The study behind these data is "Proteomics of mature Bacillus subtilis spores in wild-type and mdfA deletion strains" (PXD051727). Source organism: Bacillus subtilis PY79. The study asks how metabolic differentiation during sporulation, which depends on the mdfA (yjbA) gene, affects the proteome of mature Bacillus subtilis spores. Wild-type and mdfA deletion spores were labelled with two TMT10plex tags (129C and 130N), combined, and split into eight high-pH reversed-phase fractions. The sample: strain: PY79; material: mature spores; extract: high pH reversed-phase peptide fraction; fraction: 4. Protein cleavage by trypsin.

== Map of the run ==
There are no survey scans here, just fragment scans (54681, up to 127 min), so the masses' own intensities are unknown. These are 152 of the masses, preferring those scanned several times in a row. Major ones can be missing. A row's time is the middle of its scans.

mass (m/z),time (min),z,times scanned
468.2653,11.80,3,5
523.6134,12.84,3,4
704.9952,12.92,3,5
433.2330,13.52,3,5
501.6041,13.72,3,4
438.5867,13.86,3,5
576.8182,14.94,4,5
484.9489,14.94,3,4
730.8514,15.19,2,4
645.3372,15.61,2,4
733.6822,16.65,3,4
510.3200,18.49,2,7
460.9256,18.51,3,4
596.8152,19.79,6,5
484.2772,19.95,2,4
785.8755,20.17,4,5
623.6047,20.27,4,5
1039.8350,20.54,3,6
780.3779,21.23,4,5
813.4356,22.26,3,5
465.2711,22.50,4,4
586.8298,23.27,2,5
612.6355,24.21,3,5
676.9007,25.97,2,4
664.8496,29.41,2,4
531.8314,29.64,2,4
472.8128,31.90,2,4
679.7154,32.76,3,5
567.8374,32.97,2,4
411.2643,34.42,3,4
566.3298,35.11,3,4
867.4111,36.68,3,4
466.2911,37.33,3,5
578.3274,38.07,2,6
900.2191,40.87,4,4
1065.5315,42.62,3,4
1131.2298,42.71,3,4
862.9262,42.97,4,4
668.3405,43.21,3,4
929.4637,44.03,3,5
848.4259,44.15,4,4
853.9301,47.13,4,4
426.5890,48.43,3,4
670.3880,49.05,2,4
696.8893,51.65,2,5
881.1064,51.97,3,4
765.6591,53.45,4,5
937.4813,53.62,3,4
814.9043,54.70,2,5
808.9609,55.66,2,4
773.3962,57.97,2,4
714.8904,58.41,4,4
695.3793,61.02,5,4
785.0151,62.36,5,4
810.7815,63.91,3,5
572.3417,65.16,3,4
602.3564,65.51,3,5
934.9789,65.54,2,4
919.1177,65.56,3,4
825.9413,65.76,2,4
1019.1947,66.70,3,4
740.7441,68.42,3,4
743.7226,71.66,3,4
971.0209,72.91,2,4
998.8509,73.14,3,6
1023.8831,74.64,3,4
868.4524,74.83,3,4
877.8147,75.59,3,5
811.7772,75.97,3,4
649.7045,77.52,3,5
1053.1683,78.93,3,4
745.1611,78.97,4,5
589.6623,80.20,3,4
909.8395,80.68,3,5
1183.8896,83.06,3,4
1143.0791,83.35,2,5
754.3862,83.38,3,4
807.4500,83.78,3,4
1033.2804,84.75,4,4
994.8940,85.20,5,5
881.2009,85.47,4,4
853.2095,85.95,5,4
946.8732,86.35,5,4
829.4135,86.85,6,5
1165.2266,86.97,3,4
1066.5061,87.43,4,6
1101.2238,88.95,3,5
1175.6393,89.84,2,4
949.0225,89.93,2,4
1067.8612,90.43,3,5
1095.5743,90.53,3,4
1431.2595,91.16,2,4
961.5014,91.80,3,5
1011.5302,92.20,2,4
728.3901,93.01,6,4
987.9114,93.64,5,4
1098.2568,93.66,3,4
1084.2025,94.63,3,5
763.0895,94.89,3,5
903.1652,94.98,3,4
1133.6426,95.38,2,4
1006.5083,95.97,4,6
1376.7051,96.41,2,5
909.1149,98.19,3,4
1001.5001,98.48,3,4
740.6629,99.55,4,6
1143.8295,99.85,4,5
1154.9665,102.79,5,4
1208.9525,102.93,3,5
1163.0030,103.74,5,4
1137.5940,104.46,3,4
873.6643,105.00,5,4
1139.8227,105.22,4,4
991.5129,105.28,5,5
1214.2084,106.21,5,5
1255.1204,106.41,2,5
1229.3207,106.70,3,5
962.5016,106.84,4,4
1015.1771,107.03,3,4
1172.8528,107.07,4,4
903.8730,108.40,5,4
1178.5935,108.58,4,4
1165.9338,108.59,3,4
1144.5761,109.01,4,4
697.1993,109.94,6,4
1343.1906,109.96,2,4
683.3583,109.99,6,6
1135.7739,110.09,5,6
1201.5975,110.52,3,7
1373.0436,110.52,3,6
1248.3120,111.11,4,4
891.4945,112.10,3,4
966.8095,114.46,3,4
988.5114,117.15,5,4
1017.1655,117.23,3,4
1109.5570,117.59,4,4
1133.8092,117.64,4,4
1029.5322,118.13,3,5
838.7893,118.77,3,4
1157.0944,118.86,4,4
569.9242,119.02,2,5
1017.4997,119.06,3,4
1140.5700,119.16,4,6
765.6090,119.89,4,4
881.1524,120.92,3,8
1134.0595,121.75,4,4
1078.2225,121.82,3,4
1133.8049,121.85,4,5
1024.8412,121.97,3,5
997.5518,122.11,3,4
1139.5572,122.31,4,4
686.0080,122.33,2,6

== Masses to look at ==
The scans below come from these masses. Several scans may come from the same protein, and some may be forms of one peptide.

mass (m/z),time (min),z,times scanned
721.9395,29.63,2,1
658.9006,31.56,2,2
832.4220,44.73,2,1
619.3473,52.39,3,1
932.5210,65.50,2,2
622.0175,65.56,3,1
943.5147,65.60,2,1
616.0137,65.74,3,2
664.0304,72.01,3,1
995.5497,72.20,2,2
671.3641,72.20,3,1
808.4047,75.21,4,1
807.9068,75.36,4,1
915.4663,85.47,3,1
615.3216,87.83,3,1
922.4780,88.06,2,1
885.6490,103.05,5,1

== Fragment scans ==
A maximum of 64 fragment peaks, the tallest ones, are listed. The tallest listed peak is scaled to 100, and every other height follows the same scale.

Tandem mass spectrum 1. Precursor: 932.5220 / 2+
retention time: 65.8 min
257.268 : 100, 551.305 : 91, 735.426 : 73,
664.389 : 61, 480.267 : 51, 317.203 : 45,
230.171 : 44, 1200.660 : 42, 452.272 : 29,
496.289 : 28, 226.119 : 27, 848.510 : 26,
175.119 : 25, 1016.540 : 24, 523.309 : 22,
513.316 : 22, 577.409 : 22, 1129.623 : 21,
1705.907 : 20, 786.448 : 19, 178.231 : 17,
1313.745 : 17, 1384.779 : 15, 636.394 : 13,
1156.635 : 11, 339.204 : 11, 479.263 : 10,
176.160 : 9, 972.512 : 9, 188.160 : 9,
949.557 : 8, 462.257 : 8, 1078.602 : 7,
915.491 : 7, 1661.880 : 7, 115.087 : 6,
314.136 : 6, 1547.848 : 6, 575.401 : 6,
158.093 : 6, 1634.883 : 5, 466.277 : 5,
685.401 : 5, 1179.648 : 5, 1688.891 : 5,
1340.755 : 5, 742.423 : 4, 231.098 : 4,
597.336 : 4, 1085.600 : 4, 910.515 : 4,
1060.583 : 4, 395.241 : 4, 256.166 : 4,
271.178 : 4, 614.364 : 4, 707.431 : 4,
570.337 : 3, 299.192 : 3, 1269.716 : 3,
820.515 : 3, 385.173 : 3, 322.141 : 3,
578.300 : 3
Peaks accounted for: 175.12 -> y1 +R, 513.32 -> y4 +PQL, 614.36 -> y5 +T, 685.40 -> y6 +A, 786.45 -> y7 +T, 915.49 -> y8 +E, 1016.54 -> y9 +T, 1129.62 -> y10 +I, 1200.66 -> y11 +A, 1313.75 -> y12 +I, 1384.78 -> y13 +A, 1547.85 -> y14 +Y, 317.20 -> b1 +[+229.1629]-S, 480.27 -> b2 +Y, 551.31 -> b3 +A, 664.39 -> b4 +I, 735.43 -> b5 +A, 848.51 -> b6 +I, 949.56 -> b7 +T, 1078.60 -> b8 +E, 1179.65 -> b9 +T, 158.09 -> y1-NH3, 271.18 -> y2-NH3, 496.29 -> y4-NH3, 597.34 -> y5-NH3, 462.26 -> b2-H2O, 1060.58 -> b8-H2O, 452.27 -> a2, 523.31 -> a3, 636.39 -> a4, 707.43 -> a5, 820.52 -> a6, 226.12 -> int. PQ, 231.10 -> int. TE, 256.17 -> int. AIA, 339.20 -> int. PQL, 230.17 -> cleaved tag
Candidate: [+229.1629]-SYAIAITETATPQLR [high, 99%]
Protein: Spore coat protein F (cotF, P23261)

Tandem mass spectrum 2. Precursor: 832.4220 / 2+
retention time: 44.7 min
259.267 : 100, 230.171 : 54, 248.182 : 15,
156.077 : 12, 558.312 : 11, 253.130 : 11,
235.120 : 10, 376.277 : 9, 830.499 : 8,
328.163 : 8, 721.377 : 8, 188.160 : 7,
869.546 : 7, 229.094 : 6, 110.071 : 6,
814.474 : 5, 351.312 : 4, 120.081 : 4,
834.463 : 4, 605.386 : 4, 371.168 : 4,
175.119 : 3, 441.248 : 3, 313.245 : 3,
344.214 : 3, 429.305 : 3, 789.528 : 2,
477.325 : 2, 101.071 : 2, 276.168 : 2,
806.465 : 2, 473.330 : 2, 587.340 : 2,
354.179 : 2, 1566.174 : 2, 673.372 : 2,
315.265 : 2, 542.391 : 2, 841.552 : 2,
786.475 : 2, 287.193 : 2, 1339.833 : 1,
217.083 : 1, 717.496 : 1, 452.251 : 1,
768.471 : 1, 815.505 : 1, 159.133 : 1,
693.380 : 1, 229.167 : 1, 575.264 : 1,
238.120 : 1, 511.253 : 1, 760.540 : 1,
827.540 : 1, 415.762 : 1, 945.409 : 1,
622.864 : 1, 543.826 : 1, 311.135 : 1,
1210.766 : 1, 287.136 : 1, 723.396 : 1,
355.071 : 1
Peaks accounted for: nothing assigned
Candidate: not identified

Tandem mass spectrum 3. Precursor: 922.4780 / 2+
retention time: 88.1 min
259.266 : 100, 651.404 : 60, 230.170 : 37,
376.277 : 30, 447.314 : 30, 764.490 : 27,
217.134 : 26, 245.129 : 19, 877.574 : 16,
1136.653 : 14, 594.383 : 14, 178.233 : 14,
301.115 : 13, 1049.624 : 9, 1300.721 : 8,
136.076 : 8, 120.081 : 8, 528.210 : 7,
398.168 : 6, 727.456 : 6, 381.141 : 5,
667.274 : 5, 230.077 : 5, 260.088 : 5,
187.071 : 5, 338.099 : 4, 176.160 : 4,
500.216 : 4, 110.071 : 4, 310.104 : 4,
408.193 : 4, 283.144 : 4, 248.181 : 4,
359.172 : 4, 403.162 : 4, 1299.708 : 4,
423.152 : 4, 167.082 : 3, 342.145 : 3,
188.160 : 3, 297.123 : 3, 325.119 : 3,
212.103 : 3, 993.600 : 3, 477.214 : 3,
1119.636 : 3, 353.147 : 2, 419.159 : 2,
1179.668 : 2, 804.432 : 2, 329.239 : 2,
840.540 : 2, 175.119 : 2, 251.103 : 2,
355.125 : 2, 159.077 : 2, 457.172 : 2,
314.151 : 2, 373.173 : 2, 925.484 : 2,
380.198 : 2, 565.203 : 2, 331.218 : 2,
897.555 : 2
Peaks accounted for: 376.28 -> y1 +K[+229.1629], 447.31 -> y2 +A, 594.38 -> y3 +F, 651.40 -> y4 +G, 764.49 -> y5 +L, 877.57 -> y6 +L, 1049.62 -> y8 +GD, 1136.65 -> y9 +S, 1299.71 -> y10 +Y, 187.07 -> b2 +AD, 301.12 -> b3 +N, 398.17 -> b4 +P, 1119.64 -> y9-NH3, 381.14 -> b4-NH3, 528.21 -> b5-NH3, 159.08 -> a2, 212.10 -> int. NP, 217.13 -> int. PF-CO, 230.08 -> int. DN, 245.13 -> int. PF, 251.10 -> int. YS, 260.09 -> int. SGD, 359.17 -> int. NPF, 373.17 -> int. SGDL, 408.19 -> int. PFY, 423.15 -> int. YSGD, 667.27 -> int. PFYSGD, 120.08 -> imm(F), 136.08 -> imm(Y), 230.17 -> cleaved tag
Candidate: ADNPFYSGDLLGFAK[+229.1629] [high, 99%]
Protein: Spore coat protein F (cotF, P23261)

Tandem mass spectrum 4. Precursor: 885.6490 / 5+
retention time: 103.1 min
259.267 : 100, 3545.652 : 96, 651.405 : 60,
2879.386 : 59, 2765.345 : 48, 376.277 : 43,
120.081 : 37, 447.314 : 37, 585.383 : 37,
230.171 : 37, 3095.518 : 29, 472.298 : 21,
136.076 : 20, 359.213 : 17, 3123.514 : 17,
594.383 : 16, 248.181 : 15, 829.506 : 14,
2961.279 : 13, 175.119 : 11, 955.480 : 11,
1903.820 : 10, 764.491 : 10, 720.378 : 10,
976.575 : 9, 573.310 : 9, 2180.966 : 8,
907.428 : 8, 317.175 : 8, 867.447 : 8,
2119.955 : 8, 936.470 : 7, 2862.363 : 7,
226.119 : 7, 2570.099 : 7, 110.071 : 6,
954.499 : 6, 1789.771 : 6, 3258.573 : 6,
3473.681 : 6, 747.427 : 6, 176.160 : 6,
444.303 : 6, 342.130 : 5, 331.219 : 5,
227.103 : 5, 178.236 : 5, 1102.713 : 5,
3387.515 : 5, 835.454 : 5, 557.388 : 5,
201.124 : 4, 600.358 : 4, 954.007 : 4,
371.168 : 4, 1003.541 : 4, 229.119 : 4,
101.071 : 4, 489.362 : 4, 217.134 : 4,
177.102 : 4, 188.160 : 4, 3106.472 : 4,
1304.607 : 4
Peaks accounted for: 376.28 -> y1 +K[+229.1629], 447.31 -> y2 +A, 594.38 -> y3 +F, 651.41 -> y4 +G, 764.49 -> y5 +L, 359.21 -> b1 +[+229.1629]-E, 472.30 -> b2 +L, 585.38 -> b3 +L, 829.51 -> b5 +PF, 976.58 -> b6 +F, 954.01 -> b14^2+, 2765.35 -> b21, 2879.39 -> b22 +N, 3123.51 -> b24 +PF, 3545.65 -> b28, 2862.36 -> b22-NH3, 3106.47 -> b24-NH3, 331.22 -> a1, 444.30 -> a2, 557.39 -> a3, 3095.52 -> a24, 201.12 -> int. DL-CO, 226.12 -> int. PQ, 229.12 -> int. DL, 101.07 -> imm(Q), 110.07 -> imm(H), 120.08 -> imm(F), 136.08 -> imm(Y), 230.17 -> cleaved tag
Candidate: [+229.1629]-ELLPFFPQAPHREDEEEERADNPFYSGDLLGFAK[+229.1629] picked at isotope +2 [fairly high, 90%]
Protein: Spore coat protein F (cotF, P23261)

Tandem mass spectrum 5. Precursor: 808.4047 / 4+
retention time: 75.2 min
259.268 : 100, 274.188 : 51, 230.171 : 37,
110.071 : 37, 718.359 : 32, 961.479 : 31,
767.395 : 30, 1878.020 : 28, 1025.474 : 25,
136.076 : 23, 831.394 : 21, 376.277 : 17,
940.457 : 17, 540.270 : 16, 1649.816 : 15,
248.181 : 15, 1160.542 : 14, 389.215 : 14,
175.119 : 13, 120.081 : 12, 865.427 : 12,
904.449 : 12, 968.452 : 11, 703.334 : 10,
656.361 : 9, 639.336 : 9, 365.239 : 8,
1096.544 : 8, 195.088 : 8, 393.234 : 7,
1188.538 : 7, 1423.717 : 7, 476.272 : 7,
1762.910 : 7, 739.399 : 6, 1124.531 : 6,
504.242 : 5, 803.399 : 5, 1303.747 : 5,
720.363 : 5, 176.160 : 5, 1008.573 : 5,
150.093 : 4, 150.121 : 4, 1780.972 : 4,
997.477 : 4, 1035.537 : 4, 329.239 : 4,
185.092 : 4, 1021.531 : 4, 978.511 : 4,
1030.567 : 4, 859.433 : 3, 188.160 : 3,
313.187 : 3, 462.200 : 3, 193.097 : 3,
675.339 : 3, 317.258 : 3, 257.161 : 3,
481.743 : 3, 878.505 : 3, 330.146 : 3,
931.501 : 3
Peaks accounted for: 175.12 -> y1 +R, 274.19 -> y2 +V, 389.22 -> y3 +D, 504.24 -> y4 +N[+0.9840], 1303.75 -> y9, 1780.97 -> y13, 1878.02 -> y14 +P, 393.23 -> b1 +[+229.1629]-Y, 540.27 -> b2 +M[+15.9949], 703.33 -> b3 +Y, 831.39 -> b4 +Q, 968.45 -> b5 +H, 1025.47 -> b6 +G, 1188.54 -> b7 +Y, 257.16 -> y2-NH3, 476.27 -> b2-CH4SO, 639.34 -> b3-CH4SO, 767.40 -> b4-CH4SO, 904.45 -> b5-CH4SO, 961.48 -> b6-CH4SO, 365.24 -> a1, 675.34 -> a3, 940.46 -> a5, 997.48 -> a6, 1160.54 -> a7, 803.40 -> p-H2O^4+, 462.20 -> int. PSYN, 110.07 -> imm(H), 136.08 -> imm(Y), 230.17 -> cleaved tag
Candidate: [+229.1629]-YM[+15.9949]YQHGYYPSYNLSELLK[+229.1629]N[+0.9840]DVR picked at isotope +2 [fairly high, 90%]
Protein: Spore coat protein F (cotF, P23261)

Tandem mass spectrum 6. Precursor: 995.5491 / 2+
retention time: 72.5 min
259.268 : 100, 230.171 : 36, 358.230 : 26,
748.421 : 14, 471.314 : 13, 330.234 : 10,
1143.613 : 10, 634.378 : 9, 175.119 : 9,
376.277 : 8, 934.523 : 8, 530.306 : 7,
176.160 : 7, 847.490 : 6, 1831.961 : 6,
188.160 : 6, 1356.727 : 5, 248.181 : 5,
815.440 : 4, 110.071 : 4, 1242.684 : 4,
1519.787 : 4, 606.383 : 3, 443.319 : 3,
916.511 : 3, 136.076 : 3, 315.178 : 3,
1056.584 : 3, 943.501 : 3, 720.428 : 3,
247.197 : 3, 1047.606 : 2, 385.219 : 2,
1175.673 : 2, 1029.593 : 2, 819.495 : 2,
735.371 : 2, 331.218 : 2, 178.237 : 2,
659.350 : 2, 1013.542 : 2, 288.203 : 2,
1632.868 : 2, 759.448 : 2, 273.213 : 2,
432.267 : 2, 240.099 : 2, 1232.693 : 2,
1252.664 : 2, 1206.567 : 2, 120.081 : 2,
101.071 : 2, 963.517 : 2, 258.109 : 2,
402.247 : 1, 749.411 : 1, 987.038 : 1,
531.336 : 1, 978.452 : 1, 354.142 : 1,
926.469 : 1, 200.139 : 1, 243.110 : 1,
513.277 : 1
Peaks accounted for: 175.12 -> y1 +R, 288.20 -> y2 +L, 402.25 -> y3 +N, 530.31 -> y4 +Q, 659.35 -> y5 +E, 815.44 -> y7 +GV, 943.50 -> y8 +Q, 1056.58 -> y9 +I, 1143.61 -> y10 +S, 1242.68 -> y11 +V, 1356.73 -> y12 +N, 1519.79 -> y13 +Y, 1632.87 -> y14 +L, 358.23 -> b1 +[+229.1629]-Q, 471.31 -> b2 +L, 634.38 -> b3 +Y, 748.42 -> b4 +N, 847.49 -> b5 +V, 934.52 -> b6 +S, 1047.61 -> b7 +I, 1175.67 -> b8 +Q, 1232.69 -> b9 +G, 385.22 -> y3-NH3, 513.28 -> y4-NH3, 926.47 -> y8-NH3, 916.51 -> b6-H2O, 1029.59 -> b7-H2O, 330.23 -> a1, 443.32 -> a2, 606.38 -> a3, 720.43 -> a4, 819.50 -> a5, 987.04 -> p-NH3^2+, 240.10 -> int. EQ-H2O, 243.11 -> int. QN, 258.11 -> int. EQ, 101.07 -> imm(Q), 136.08 -> imm(Y), 230.17 -> cleaved tag
Candidate: [+229.1629]-QLYNVSIQGVEQNLR [high, 99%]
Protein: Spore coat protein F (cotF, P23261)

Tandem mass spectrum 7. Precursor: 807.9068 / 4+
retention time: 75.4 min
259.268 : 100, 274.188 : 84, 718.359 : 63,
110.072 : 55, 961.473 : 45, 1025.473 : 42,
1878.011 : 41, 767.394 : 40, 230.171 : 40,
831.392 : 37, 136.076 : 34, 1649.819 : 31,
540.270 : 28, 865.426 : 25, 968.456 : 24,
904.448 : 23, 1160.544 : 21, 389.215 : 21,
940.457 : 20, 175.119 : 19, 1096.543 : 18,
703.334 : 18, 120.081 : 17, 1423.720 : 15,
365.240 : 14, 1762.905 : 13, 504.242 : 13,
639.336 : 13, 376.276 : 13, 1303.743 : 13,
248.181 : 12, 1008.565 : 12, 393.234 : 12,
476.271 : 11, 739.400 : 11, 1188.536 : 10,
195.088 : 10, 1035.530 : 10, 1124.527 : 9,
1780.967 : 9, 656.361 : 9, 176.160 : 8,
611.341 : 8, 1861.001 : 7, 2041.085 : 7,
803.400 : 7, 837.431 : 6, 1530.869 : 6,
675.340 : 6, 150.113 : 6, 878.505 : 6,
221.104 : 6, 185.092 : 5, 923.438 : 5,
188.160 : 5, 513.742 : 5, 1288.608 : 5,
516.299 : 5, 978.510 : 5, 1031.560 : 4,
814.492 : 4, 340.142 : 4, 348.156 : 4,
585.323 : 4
Peaks accounted for: 175.12 -> y1 +R, 274.19 -> y2 +V, 389.22 -> y3 +D, 504.24 -> y4 +N[+0.9840], 1303.74 -> y9, 1530.87 -> y11 +NL, 1780.97 -> y13 +SY, 1878.01 -> y14 +P, 2041.09 -> y15 +Y, 393.23 -> b1 +[+229.1629]-Y, 540.27 -> b2 +M[+15.9949], 703.33 -> b3 +Y, 831.39 -> b4 +Q, 968.46 -> b5 +H, 1025.47 -> b6 +G, 1188.54 -> b7 +Y, 1861.00 -> y14-NH3, 476.27 -> b2-CH4SO, 639.34 -> b3-CH4SO, 767.39 -> b4-CH4SO, 904.45 -> b5-CH4SO, 961.47 -> b6-CH4SO, 365.24 -> a1, 675.34 -> a3, 940.46 -> a5, 1160.54 -> a7, 803.40 -> p-H2O^4+, 185.09 -> int. PS, 195.09 -> int. HG, 348.16 -> int. YPS, 110.07 -> imm(H), 136.08 -> imm(Y), 230.17 -> cleaved tag
Candidate: [+229.1629]-YM[+15.9949]YQHGYYPSYNLSELLK[+229.1629]N[+0.9840]DVR [high, 99%]
Protein: Spore coat protein F (cotF, P23261)

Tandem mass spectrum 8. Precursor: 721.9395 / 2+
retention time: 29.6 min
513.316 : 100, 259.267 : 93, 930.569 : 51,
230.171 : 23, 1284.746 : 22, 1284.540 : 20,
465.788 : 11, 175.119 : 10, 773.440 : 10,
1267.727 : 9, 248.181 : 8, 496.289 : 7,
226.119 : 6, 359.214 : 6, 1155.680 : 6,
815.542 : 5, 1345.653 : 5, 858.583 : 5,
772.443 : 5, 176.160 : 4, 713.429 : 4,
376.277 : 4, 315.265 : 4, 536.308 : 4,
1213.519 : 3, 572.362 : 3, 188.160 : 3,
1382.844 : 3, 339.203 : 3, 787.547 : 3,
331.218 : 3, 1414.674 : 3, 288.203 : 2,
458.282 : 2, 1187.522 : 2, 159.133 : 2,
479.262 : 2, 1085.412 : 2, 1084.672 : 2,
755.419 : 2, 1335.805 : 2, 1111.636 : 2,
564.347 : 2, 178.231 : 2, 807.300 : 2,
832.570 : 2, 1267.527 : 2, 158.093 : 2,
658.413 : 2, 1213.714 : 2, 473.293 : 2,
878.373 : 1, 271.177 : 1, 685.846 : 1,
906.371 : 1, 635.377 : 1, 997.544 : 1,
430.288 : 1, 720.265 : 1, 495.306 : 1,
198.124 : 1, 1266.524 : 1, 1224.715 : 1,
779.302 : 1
Peaks accounted for: 175.12 -> y1 +R, 288.20 -> y2 +L, 513.32 -> y4 +PQ, 1084.67 -> y7 +VK[+229.1629]D, 359.21 -> b1 +[+229.1629]-E, 458.28 -> b2 +V, 815.54 -> b3 +K[+229.1629], 930.57 -> b4 +D, 465.79 -> b4^2+, 1155.68 -> b6 +PQ, 158.09 -> y1-NH3, 271.18 -> y2-NH3, 495.31 -> y4-H2O, 496.29 -> y4-NH3, 331.22 -> a1, 430.29 -> a2, 787.55 -> a3, 713.43 -> p-NH3^2+, 198.12 -> int. PQ-CO, 226.12 -> int. PQ, 339.20 -> int. PQL, 473.29 -> int. K[+229.1629]D, 572.36 -> int. VK[+229.1629]D, 230.17 -> cleaved tag
Candidate: [+229.1629]-EVK[+229.1629]DPQLR [high, 99%]
Protein: Spore coat protein F (cotF, P23261)

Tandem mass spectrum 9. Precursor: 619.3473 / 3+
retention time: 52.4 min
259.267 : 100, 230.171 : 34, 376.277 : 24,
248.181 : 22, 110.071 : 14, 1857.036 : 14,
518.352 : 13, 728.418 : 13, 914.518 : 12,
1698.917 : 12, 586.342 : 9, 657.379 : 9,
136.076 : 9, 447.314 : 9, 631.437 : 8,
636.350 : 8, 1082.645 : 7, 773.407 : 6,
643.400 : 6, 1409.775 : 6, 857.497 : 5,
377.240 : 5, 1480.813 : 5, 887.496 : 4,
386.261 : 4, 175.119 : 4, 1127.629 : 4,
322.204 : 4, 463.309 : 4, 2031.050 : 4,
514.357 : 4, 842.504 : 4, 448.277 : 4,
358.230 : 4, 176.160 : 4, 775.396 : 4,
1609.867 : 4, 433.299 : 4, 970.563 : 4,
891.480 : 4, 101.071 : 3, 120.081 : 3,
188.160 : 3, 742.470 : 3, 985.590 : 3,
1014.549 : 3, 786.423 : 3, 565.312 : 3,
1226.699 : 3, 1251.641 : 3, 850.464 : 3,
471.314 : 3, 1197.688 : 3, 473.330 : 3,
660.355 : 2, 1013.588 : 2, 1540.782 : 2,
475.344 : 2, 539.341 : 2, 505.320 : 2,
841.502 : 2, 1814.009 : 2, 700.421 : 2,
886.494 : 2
Peaks accounted for: 175.12 -> y1 +R, 565.31 -> y4 +QVY, 636.35 -> y5 +A, 773.41 -> y6 +H, 886.49 -> y7 +L, 1014.55 -> y8 +Q, 1127.63 -> y9 +I, 358.23 -> b1 +[+229.1629]-Q, 471.31 -> b2 +L, 586.34 -> b3 +N[+0.9840], 657.38 -> b4 +A, 728.42 -> b5 +A, 841.50 -> b6 +I, 1082.65 -> b8 +QL, 700.42 -> a5, 101.07 -> imm(Q), 110.07 -> imm(H), 136.08 -> imm(Y), 230.17 -> cleaved tag, 842.50 -> b6 isotope, 887.50 -> y7 isotope
Candidate: [+229.1629]-QLN[+0.9840]AAIQLHAQVYR picked at isotope +1 [fairly high, 90%]
Protein: Spore coat protein F (cotF, P23261)

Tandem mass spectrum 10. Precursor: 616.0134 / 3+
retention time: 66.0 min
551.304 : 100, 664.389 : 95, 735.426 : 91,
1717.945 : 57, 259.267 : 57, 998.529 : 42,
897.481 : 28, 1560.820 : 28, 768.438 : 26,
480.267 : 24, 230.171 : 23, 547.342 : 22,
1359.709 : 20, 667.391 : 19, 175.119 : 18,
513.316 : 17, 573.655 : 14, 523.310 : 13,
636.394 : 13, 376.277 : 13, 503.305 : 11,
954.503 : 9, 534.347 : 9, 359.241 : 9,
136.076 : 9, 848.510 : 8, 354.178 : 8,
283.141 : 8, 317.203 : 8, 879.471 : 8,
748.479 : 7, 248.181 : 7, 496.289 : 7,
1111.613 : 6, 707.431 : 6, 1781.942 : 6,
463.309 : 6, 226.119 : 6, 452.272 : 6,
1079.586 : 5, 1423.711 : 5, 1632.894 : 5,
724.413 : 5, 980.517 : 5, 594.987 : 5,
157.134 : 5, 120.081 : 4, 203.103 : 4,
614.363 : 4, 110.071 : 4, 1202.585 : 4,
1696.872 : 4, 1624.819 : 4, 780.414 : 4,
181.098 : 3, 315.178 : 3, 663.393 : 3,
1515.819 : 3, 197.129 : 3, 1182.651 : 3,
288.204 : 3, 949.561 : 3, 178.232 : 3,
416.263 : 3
Peaks accounted for: 175.12 -> y1 +R, 288.20 -> y2 +L, 416.26 -> y3 +Q, 513.32 -> y4 +P, 614.36 -> y5 +T, 768.44 -> y7 +T[-18.0106]A, 897.48 -> y8 +E, 998.53 -> y9 +T, 1111.61 -> y10 +I, 1182.65 -> y11 +A, 317.20 -> b1 +[+229.1629]-S, 480.27 -> b2 +Y, 551.30 -> b3 +A, 664.39 -> b4 +I, 735.43 -> b5 +A, 848.51 -> b6 +I, 949.56 -> b7 +T, 496.29 -> y4-NH3, 667.39 -> y6-H2O, 879.47 -> y8-H2O, 980.52 -> y9-H2O, 452.27 -> a2, 523.31 -> a3, 636.39 -> a4, 707.43 -> a5, 226.12 -> int. PQ, 136.08 -> imm(Y), 230.17 -> cleaved tag
Candidate: [+229.1629]-SYAIAITET[-18.0106]ATPQLR [low, 45%]; [+229.1629]-SYAIAITETAT[-18.0106]PQLR [very low, 25%]
The fragments leave the site open.
Protein: Spore coat protein F (cotF, P23261), if the peptide is right

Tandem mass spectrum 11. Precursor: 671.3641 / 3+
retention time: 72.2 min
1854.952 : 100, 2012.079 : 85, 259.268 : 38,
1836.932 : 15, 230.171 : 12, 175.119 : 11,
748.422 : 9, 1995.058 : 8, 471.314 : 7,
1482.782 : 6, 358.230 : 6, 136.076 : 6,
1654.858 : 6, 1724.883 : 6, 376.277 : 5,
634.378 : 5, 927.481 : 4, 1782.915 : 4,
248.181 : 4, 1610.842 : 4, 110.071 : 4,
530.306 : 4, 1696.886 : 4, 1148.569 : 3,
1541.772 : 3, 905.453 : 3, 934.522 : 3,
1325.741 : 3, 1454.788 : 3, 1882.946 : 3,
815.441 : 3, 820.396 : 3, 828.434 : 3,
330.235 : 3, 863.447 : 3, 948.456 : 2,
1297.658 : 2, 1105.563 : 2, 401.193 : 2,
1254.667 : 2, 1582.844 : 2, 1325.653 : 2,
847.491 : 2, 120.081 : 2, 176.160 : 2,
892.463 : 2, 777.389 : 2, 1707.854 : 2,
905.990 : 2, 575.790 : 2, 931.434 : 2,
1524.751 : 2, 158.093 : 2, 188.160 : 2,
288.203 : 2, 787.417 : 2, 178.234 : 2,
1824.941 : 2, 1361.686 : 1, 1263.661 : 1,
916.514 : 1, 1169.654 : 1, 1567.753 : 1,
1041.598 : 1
Peaks accounted for: nothing assigned
Candidate: unassigned

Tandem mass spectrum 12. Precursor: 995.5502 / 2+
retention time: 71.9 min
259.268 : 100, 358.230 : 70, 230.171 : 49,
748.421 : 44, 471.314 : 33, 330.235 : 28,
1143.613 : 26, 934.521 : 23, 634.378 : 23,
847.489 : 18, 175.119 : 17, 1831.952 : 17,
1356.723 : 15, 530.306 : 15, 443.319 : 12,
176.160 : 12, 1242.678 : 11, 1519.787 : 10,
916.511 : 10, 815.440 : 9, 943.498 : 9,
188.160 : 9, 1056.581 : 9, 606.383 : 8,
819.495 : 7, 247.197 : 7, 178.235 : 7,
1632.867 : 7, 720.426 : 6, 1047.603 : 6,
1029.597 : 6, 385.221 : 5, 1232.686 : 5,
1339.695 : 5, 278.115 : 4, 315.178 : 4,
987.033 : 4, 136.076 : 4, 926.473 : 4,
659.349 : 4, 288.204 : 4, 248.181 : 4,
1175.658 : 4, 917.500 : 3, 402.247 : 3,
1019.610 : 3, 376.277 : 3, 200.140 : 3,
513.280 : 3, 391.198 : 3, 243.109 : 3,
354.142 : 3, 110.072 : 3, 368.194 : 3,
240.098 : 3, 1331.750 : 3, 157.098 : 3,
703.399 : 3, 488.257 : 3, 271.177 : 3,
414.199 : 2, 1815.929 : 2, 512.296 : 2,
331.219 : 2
Same precursor as scan 6. Recurring here: that scan's y7, y8, y9, y10, y11, y12, y13 and y14.
Peaks accounted for: 175.12 -> y1 +R, 288.20 -> y2 +L, 402.25 -> y3 +N, 530.31 -> y4 +Q, 659.35 -> y5 +E, 815.44 -> y7 +GV, 943.50 -> y8 +Q, 1056.58 -> y9 +I, 1143.61 -> y10 +S, 1242.68 -> y11 +V, 1356.72 -> y12 +N, 1519.79 -> y13 +Y, 1632.87 -> y14 +L, 358.23 -> b1 +[+229.1629]-Q, 471.31 -> b2 +L, 634.38 -> b3 +Y, 748.42 -> b4 +N, 847.49 -> b5 +V, 934.52 -> b6 +S, 1047.60 -> b7 +I, 1175.66 -> b8 +Q, 1232.69 -> b9 +G, 1331.75 -> b10 +V, 271.18 -> y2-NH3, 385.22 -> y3-NH3, 512.30 -> y4-H2O, 513.28 -> y4-NH3, 926.47 -> y8-NH3, 1339.70 -> y12-NH3, 916.51 -> b6-H2O, 917.50 -> b6-NH3, 1029.60 -> b7-H2O, 330.24 -> a1, 443.32 -> a2, 606.38 -> a3, 720.43 -> a4, 819.50 -> a5, 1019.61 -> a7, 987.03 -> p-NH3^2+, 157.10 -> int. GV, 243.11 -> int. QN, 278.12 -> int. YN, 391.20 -> int. LYN, 414.20 -> int. QGVE, 136.08 -> imm(Y), 230.17 -> cleaved tag
Candidate: [+229.1629]-QLYNVSIQGVEQNLR [high, 99%]
Protein: Spore coat protein F (cotF, P23261)

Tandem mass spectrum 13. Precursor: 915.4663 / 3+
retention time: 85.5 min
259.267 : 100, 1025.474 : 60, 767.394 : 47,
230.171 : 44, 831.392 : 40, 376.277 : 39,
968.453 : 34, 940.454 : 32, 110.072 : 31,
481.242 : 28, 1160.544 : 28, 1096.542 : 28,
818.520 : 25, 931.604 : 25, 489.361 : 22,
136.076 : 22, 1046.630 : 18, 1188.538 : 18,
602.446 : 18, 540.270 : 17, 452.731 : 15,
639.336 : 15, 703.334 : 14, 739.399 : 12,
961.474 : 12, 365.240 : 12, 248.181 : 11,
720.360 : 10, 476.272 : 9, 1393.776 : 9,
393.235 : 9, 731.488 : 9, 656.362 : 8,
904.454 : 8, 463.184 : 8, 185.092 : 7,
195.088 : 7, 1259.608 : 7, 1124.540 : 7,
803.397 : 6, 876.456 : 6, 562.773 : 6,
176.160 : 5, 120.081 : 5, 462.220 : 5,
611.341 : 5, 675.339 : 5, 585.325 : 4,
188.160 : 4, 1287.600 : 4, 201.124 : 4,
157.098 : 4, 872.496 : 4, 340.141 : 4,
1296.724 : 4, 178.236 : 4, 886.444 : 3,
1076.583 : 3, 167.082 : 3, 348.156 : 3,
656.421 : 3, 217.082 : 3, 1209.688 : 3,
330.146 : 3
Relative to scan 7, this peptide measures about 484.22 Da lighter. Recurring here: scan 7's b1, b2, b3, b4, b5, b6 and b7. Shifted by that mass: scan 7's y11 to 1046.63 (y7 here), y13 to 1296.72 (y9 here), y14 to 1393.78 (y10 here).
Peaks accounted for: 376.28 -> y1 +K[+229.1629], 489.36 -> y2 +L, 602.45 -> y3 +L, 731.49 -> y4 +E, 818.52 -> y5 +S, 931.60 -> y6 +L, 1046.63 -> y7 +N[+0.9840], 1209.69 -> y8 +Y, 1296.72 -> y9 +S, 1393.78 -> y10 +P, 393.24 -> b1 +[+229.1629]-Y, 540.27 -> b2 +M[+15.9949], 703.33 -> b3 +Y, 831.39 -> b4 +Q, 968.45 -> b5 +H, 1025.47 -> b6 +G, 1188.54 -> b7 +Y, 476.27 -> b2-CH4SO, 639.34 -> b3-CH4SO, 767.39 -> b4-CH4SO, 904.45 -> b5-CH4SO, 961.47 -> b6-CH4SO, 1124.54 -> b7-CH4SO, 1287.60 -> b8-CH4SO, 365.24 -> a1, 675.34 -> a3, 803.40 -> a4, 940.45 -> a5, 1160.54 -> a7, 157.10 -> int. PS-CO, 167.08 -> int. PS-H2O, 185.09 -> int. PS, 195.09 -> int. HG, 201.12 -> int. LS, 217.08 -> int. SE, 330.15 -> int. YPS-H2O, 348.16 -> int. YPS, 463.18 -> int. PSYN[+0.9840], 110.07 -> imm(H), 136.08 -> imm(Y), 230.17 -> cleaved tag
Candidate: [+229.1629]-YM[+15.9949]YQHGYYPSYN[+0.9840]LSELLK[+229.1629] [high, 99%]
Protein: Spore coat protein F (cotF, P23261)

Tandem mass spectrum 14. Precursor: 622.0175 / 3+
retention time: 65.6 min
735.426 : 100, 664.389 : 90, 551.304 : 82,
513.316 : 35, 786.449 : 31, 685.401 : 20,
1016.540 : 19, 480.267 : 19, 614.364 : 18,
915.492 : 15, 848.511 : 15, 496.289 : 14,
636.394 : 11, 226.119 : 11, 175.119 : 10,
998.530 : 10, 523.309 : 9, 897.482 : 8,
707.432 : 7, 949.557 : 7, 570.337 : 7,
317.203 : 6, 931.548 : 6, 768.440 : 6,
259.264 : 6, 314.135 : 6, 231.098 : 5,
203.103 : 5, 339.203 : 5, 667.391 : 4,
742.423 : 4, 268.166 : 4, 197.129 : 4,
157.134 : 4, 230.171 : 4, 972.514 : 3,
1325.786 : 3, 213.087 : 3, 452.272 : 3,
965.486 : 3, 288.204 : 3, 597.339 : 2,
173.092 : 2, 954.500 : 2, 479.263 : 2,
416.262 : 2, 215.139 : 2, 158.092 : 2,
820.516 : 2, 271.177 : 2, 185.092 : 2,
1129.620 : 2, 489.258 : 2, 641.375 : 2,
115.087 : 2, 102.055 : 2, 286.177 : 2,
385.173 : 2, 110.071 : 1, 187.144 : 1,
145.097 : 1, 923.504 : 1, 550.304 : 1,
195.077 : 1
Same neutral mass as scan 1, in a different charge state and at about the same time. The peaks in common include scan 1's y1, y4, y5, y6, y7, y8, y9 and y10.
Peaks accounted for: 175.12 -> y1 +R, 288.20 -> y2 +L, 416.26 -> y3 +Q, 513.32 -> y4 +P, 614.36 -> y5 +T, 685.40 -> y6 +A, 786.45 -> y7 +T, 915.49 -> y8 +E, 1016.54 -> y9 +T, 1129.62 -> y10 +I, 317.20 -> b1 +[+229.1629]-S, 480.27 -> b2 +Y, 551.30 -> b3 +A, 664.39 -> b4 +I, 735.43 -> b5 +A, 848.51 -> b6 +I, 949.56 -> b7 +T, 158.09 -> y1-NH3, 271.18 -> y2-NH3, 496.29 -> y4-NH3, 597.34 -> y5-NH3, 667.39 -> y6-H2O, 768.44 -> y7-H2O, 897.48 -> y8-H2O, 998.53 -> y9-H2O, 931.55 -> b7-H2O, 452.27 -> a2, 523.31 -> a3, 636.39 -> a4, 707.43 -> a5, 820.52 -> a6, 145.10 -> int. TA-CO, 173.09 -> int. TA, 187.14 -> int. IT-CO, 197.13 -> int. IT-H2O, 203.10 -> int. TE-CO, 213.09 -> int. TE-H2O, 215.14 -> int. IT, 226.12 -> int. PQ, 231.10 -> int. TE, 268.17 -> int. AIT-H2O, 286.18 -> int. AIT, 339.20 -> int. PQL, 102.06 -> imm(E), 230.17 -> cleaved tag
Candidate: [+229.1629]-SYAIAITETATPQLR [high, 99%]
Protein: Spore coat protein F (cotF, P23261)

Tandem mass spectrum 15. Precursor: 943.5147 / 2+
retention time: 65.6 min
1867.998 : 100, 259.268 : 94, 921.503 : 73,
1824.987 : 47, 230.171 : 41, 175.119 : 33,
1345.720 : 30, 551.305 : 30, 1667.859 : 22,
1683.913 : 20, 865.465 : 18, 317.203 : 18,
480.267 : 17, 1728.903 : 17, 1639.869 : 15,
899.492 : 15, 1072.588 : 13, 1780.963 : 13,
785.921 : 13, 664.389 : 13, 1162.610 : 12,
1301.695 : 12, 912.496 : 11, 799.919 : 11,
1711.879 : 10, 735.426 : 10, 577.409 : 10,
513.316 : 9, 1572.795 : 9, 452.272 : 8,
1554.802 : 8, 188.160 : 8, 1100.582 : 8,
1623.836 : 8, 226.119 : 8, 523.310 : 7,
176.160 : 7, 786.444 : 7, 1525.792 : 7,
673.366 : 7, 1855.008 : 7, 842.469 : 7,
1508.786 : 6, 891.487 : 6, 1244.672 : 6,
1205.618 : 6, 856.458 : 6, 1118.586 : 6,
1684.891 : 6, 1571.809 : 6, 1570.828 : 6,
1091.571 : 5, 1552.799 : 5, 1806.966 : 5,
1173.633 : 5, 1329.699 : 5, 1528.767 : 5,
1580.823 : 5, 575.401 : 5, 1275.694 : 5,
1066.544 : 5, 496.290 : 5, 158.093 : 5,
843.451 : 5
Compared with scan 14, this peptide measures about 21.98 Da heavier. Recurring here: that scan's b1, b2, b3, b4, b5, y1, y4 and y7.
Peaks accounted for: 175.12 -> y1 +R, 513.32 -> y4 +PQL, 786.44 -> y7 +TAT, 317.20 -> b1 +[+229.1629]-S, 480.27 -> b2 +Y, 551.31 -> b3 +A, 664.39 -> b4 +I, 735.43 -> b5 +A, 1100.58 -> b8 +ITE[+21.9819], 158.09 -> y1-NH3, 496.29 -> y4-NH3, 1205.62 -> y11-NH3, 1552.80 -> y14-NH3, 1580.82 -> b13-H2O, 452.27 -> a2, 523.31 -> a3, 1072.59 -> a8, 230.17 -> cleaved tag
Candidate: [+229.1629]-SYAIAITETATPQLR with a sodium ion in place of a proton (+21.982 Da) (unlocalised) [fairly high, 90%]
Protein: Spore coat protein F (cotF, P23261)

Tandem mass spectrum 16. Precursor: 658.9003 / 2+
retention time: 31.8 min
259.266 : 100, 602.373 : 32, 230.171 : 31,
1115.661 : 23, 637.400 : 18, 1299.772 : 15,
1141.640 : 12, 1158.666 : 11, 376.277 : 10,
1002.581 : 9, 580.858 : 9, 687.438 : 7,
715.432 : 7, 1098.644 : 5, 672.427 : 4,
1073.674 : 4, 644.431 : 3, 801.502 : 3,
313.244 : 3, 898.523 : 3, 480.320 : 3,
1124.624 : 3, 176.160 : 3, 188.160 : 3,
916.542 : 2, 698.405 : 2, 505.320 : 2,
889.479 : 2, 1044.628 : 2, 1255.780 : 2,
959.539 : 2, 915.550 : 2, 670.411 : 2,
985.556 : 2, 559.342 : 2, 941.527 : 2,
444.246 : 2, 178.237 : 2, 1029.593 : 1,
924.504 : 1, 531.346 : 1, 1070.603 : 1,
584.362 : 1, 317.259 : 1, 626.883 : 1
Peaks accounted for: 376.28 -> y1 +K[+229.1629], 505.32 -> y2 +E, 602.37 -> y3 +P, 959.54 -> y6 +EVE, 715.43 -> b4, 941.53 -> b6 +PE, 584.36 -> y3-H2O, 698.41 -> b4-NH3, 924.50 -> b6-NH3, 230.17 -> cleaved tag
Candidate: [+229.1629]-KEVEPEK[+229.1629] [low, 40%]; K[+229.1629]EVEPEK[+229.1629] [very low, 20%]
The fragments leave the site open.
Protein: SubA (subA, Q2XP40), if the peptide is right

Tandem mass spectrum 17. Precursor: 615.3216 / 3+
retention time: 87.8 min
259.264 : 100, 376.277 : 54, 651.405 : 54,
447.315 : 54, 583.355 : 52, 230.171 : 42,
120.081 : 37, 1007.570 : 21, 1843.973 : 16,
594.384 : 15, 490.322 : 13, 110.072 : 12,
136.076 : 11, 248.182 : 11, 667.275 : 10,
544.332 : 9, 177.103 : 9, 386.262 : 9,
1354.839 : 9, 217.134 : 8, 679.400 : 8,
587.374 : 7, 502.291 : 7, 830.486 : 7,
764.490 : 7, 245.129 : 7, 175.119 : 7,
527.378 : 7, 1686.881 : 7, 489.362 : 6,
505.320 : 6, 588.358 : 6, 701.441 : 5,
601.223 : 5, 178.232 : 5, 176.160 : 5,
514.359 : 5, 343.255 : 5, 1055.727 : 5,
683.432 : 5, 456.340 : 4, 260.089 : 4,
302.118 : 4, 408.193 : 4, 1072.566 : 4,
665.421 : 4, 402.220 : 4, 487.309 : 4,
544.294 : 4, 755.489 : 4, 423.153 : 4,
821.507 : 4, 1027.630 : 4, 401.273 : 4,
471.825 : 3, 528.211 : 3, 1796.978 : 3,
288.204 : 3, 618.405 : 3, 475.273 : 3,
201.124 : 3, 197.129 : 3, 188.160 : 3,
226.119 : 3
The same neutral mass as scan 3, in a different charge state and at about the same time. The peaks in common include scan 3's y1, y2, y3, y4 and y5.
Peaks accounted for: 376.28 -> y1 +K[+229.1629], 447.32 -> y2 +A, 594.38 -> y3 +F, 651.41 -> y4 +G, 764.49 -> y5 +L, 528.21 -> b5-NH3, 260.09 -> int. SGD, 408.19 -> int. PFY, 423.15 -> int. YSGD, 667.28 -> int. PFYSGD, 120.08 -> imm(F), 136.08 -> imm(Y), 230.17 -> cleaved tag
Candidate: ADNPFYSGDLLGFAK[+229.1629] [fairly high, 90%]
Protein: Spore coat protein F (cotF, P23261)

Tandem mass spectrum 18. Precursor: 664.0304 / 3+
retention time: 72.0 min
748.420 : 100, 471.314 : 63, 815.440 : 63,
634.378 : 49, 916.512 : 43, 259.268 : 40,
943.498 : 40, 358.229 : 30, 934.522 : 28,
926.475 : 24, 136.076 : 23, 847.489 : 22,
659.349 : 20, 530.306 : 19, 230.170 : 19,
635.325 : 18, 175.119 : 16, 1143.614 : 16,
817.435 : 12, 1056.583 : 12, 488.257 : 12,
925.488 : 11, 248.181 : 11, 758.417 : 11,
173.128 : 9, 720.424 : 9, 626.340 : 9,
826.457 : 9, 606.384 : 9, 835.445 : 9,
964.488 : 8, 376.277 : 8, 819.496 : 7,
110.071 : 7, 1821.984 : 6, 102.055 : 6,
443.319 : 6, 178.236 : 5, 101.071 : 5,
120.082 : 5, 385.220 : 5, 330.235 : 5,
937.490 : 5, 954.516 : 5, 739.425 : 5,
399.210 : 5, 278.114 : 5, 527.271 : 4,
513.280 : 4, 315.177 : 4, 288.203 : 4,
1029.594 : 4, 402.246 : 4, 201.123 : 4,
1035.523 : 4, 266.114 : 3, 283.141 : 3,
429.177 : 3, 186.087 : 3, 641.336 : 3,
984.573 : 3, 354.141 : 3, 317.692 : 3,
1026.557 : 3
The same neutral mass as scan 6, at another charge and at about the same time. Shared peaks include scan 6's y2, y3, y4, y5, y7, y8, y9 and y10.
Peaks accounted for: 175.12 -> y1 +R, 288.20 -> y2 +L, 402.25 -> y3 +N, 530.31 -> y4 +Q, 659.35 -> y5 +E, 758.42 -> y6 +V, 815.44 -> y7 +G, 943.50 -> y8 +Q, 1056.58 -> y9 +I, 1143.61 -> y10 +S, 358.23 -> b1 +[+229.1629]-Q, 471.31 -> b2 +L, 634.38 -> b3 +Y, 748.42 -> b4 +N, 847.49 -> b5 +V, 934.52 -> b6 +S, 385.22 -> y3-NH3, 513.28 -> y4-NH3, 641.34 -> y5-H2O, 925.49 -> y8-H2O, 926.48 -> y8-NH3, 916.51 -> b6-H2O, 1029.59 -> b7-H2O, 330.24 -> a1, 443.32 -> a2, 606.38 -> a3, 720.42 -> a4, 819.50 -> a5, 173.13 -> int. SI-CO, 186.09 -> int. QG, 201.12 -> int. SI, 278.11 -> int. YN, 101.07 -> imm(Q), 102.06 -> imm(E), 136.08 -> imm(Y), 230.17 -> cleaved tag
Candidate: [+229.1629]-QLYNVSIQGVEQNLR [fairly high, 90%]
Protein: Spore coat protein F (cotF, P23261)
Likely also present: [+229.1629]-EEFLSEAQSLVQHSR [z=3] - 399.21 -> y3, 488.26 -> b2, 527.27 -> y4, 626.34 -> y5, 635.33 -> b3, 739.43 -> y6, 826.46 -> y7, 835.45 -> b5, 954.52 -> y8, 964.49 -> b6, 1035.52 -> b7

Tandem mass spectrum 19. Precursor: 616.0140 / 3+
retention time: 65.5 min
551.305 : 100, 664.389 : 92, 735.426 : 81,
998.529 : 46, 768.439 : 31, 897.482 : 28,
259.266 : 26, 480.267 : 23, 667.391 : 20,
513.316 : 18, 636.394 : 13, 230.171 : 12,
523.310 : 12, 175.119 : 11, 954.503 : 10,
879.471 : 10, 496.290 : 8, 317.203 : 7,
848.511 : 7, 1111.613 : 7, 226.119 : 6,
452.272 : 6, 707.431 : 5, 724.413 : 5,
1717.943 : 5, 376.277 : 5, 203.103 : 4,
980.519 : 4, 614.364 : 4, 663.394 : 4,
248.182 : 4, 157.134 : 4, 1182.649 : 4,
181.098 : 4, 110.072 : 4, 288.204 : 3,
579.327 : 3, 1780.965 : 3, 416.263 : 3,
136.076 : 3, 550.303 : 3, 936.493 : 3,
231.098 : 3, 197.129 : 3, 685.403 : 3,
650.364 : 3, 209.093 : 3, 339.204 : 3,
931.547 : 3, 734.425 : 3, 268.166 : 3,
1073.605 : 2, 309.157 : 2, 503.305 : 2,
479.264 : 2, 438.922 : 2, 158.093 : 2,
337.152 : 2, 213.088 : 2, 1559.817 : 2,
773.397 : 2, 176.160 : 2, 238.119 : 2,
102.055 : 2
Peaks accounted for: nothing assigned
Candidate: not identified

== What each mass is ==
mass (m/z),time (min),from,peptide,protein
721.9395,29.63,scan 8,[+229.1629]-EVK[+229.1629]DPQLR,cotF
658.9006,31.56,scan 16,[+229.1629]-KEVEPEK[+229.1629] (only a guess),"subA, if the peptide is right"
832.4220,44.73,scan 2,unknown,-
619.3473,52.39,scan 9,[+229.1629]-QLN[+0.9840]AAIQLHAQVYR picked at isotope +1,cotF
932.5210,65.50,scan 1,[+229.1629]-SYAIAITETATPQLR,cotF
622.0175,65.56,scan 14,[+229.1629]-SYAIAITETATPQLR,cotF
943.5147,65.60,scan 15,"[+229.1629]-SYAIAITETATPQLR and a sodium ion in place of a proton (+21.982 Da), position not fixed by the fragments",cotF
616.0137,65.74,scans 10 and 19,[+229.1629]-SYAIAITET[-18.0106]ATPQLR (only a guess),"cotF, if the peptide is right"
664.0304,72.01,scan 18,[+229.1629]-QLYNVSIQGVEQNLR,cotF
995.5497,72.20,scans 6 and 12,[+229.1629]-QLYNVSIQGVEQNLR,cotF
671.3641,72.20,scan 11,unknown,-
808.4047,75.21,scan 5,[+229.1629]-YM[+15.9949]YQHGYYPSYNLSELLK[+229.1629]N[+0.9840]DVR picked at isotope +2,cotF
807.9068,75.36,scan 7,[+229.1629]-YM[+15.9949]YQHGYYPSYNLSELLK[+229.1629]N[+0.9840]DVR,cotF
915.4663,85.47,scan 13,[+229.1629]-YM[+15.9949]YQHGYYPSYN[+0.9840]LSELLK[+229.1629],cotF
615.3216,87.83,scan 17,ADNPFYSGDLLGFAK[+229.1629],cotF
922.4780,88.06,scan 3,ADNPFYSGDLLGFAK[+229.1629],cotF
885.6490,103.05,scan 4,[+229.1629]-ELLPFFPQAPHREDEEEERADNPFYSGDLLGFAK[+229.1629] picked at isotope +2,cotF

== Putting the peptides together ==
- Scans 1, 3, 4, 5, 6, 7, 8, 9, 12, 13, 14, 15, 17 and 18: 8 peptides of Spore coat protein F (cotF, P23261). These scans cover residues 35-91, 96-110 and 116-151 of its 160 residues. Scan 10 may belong here too.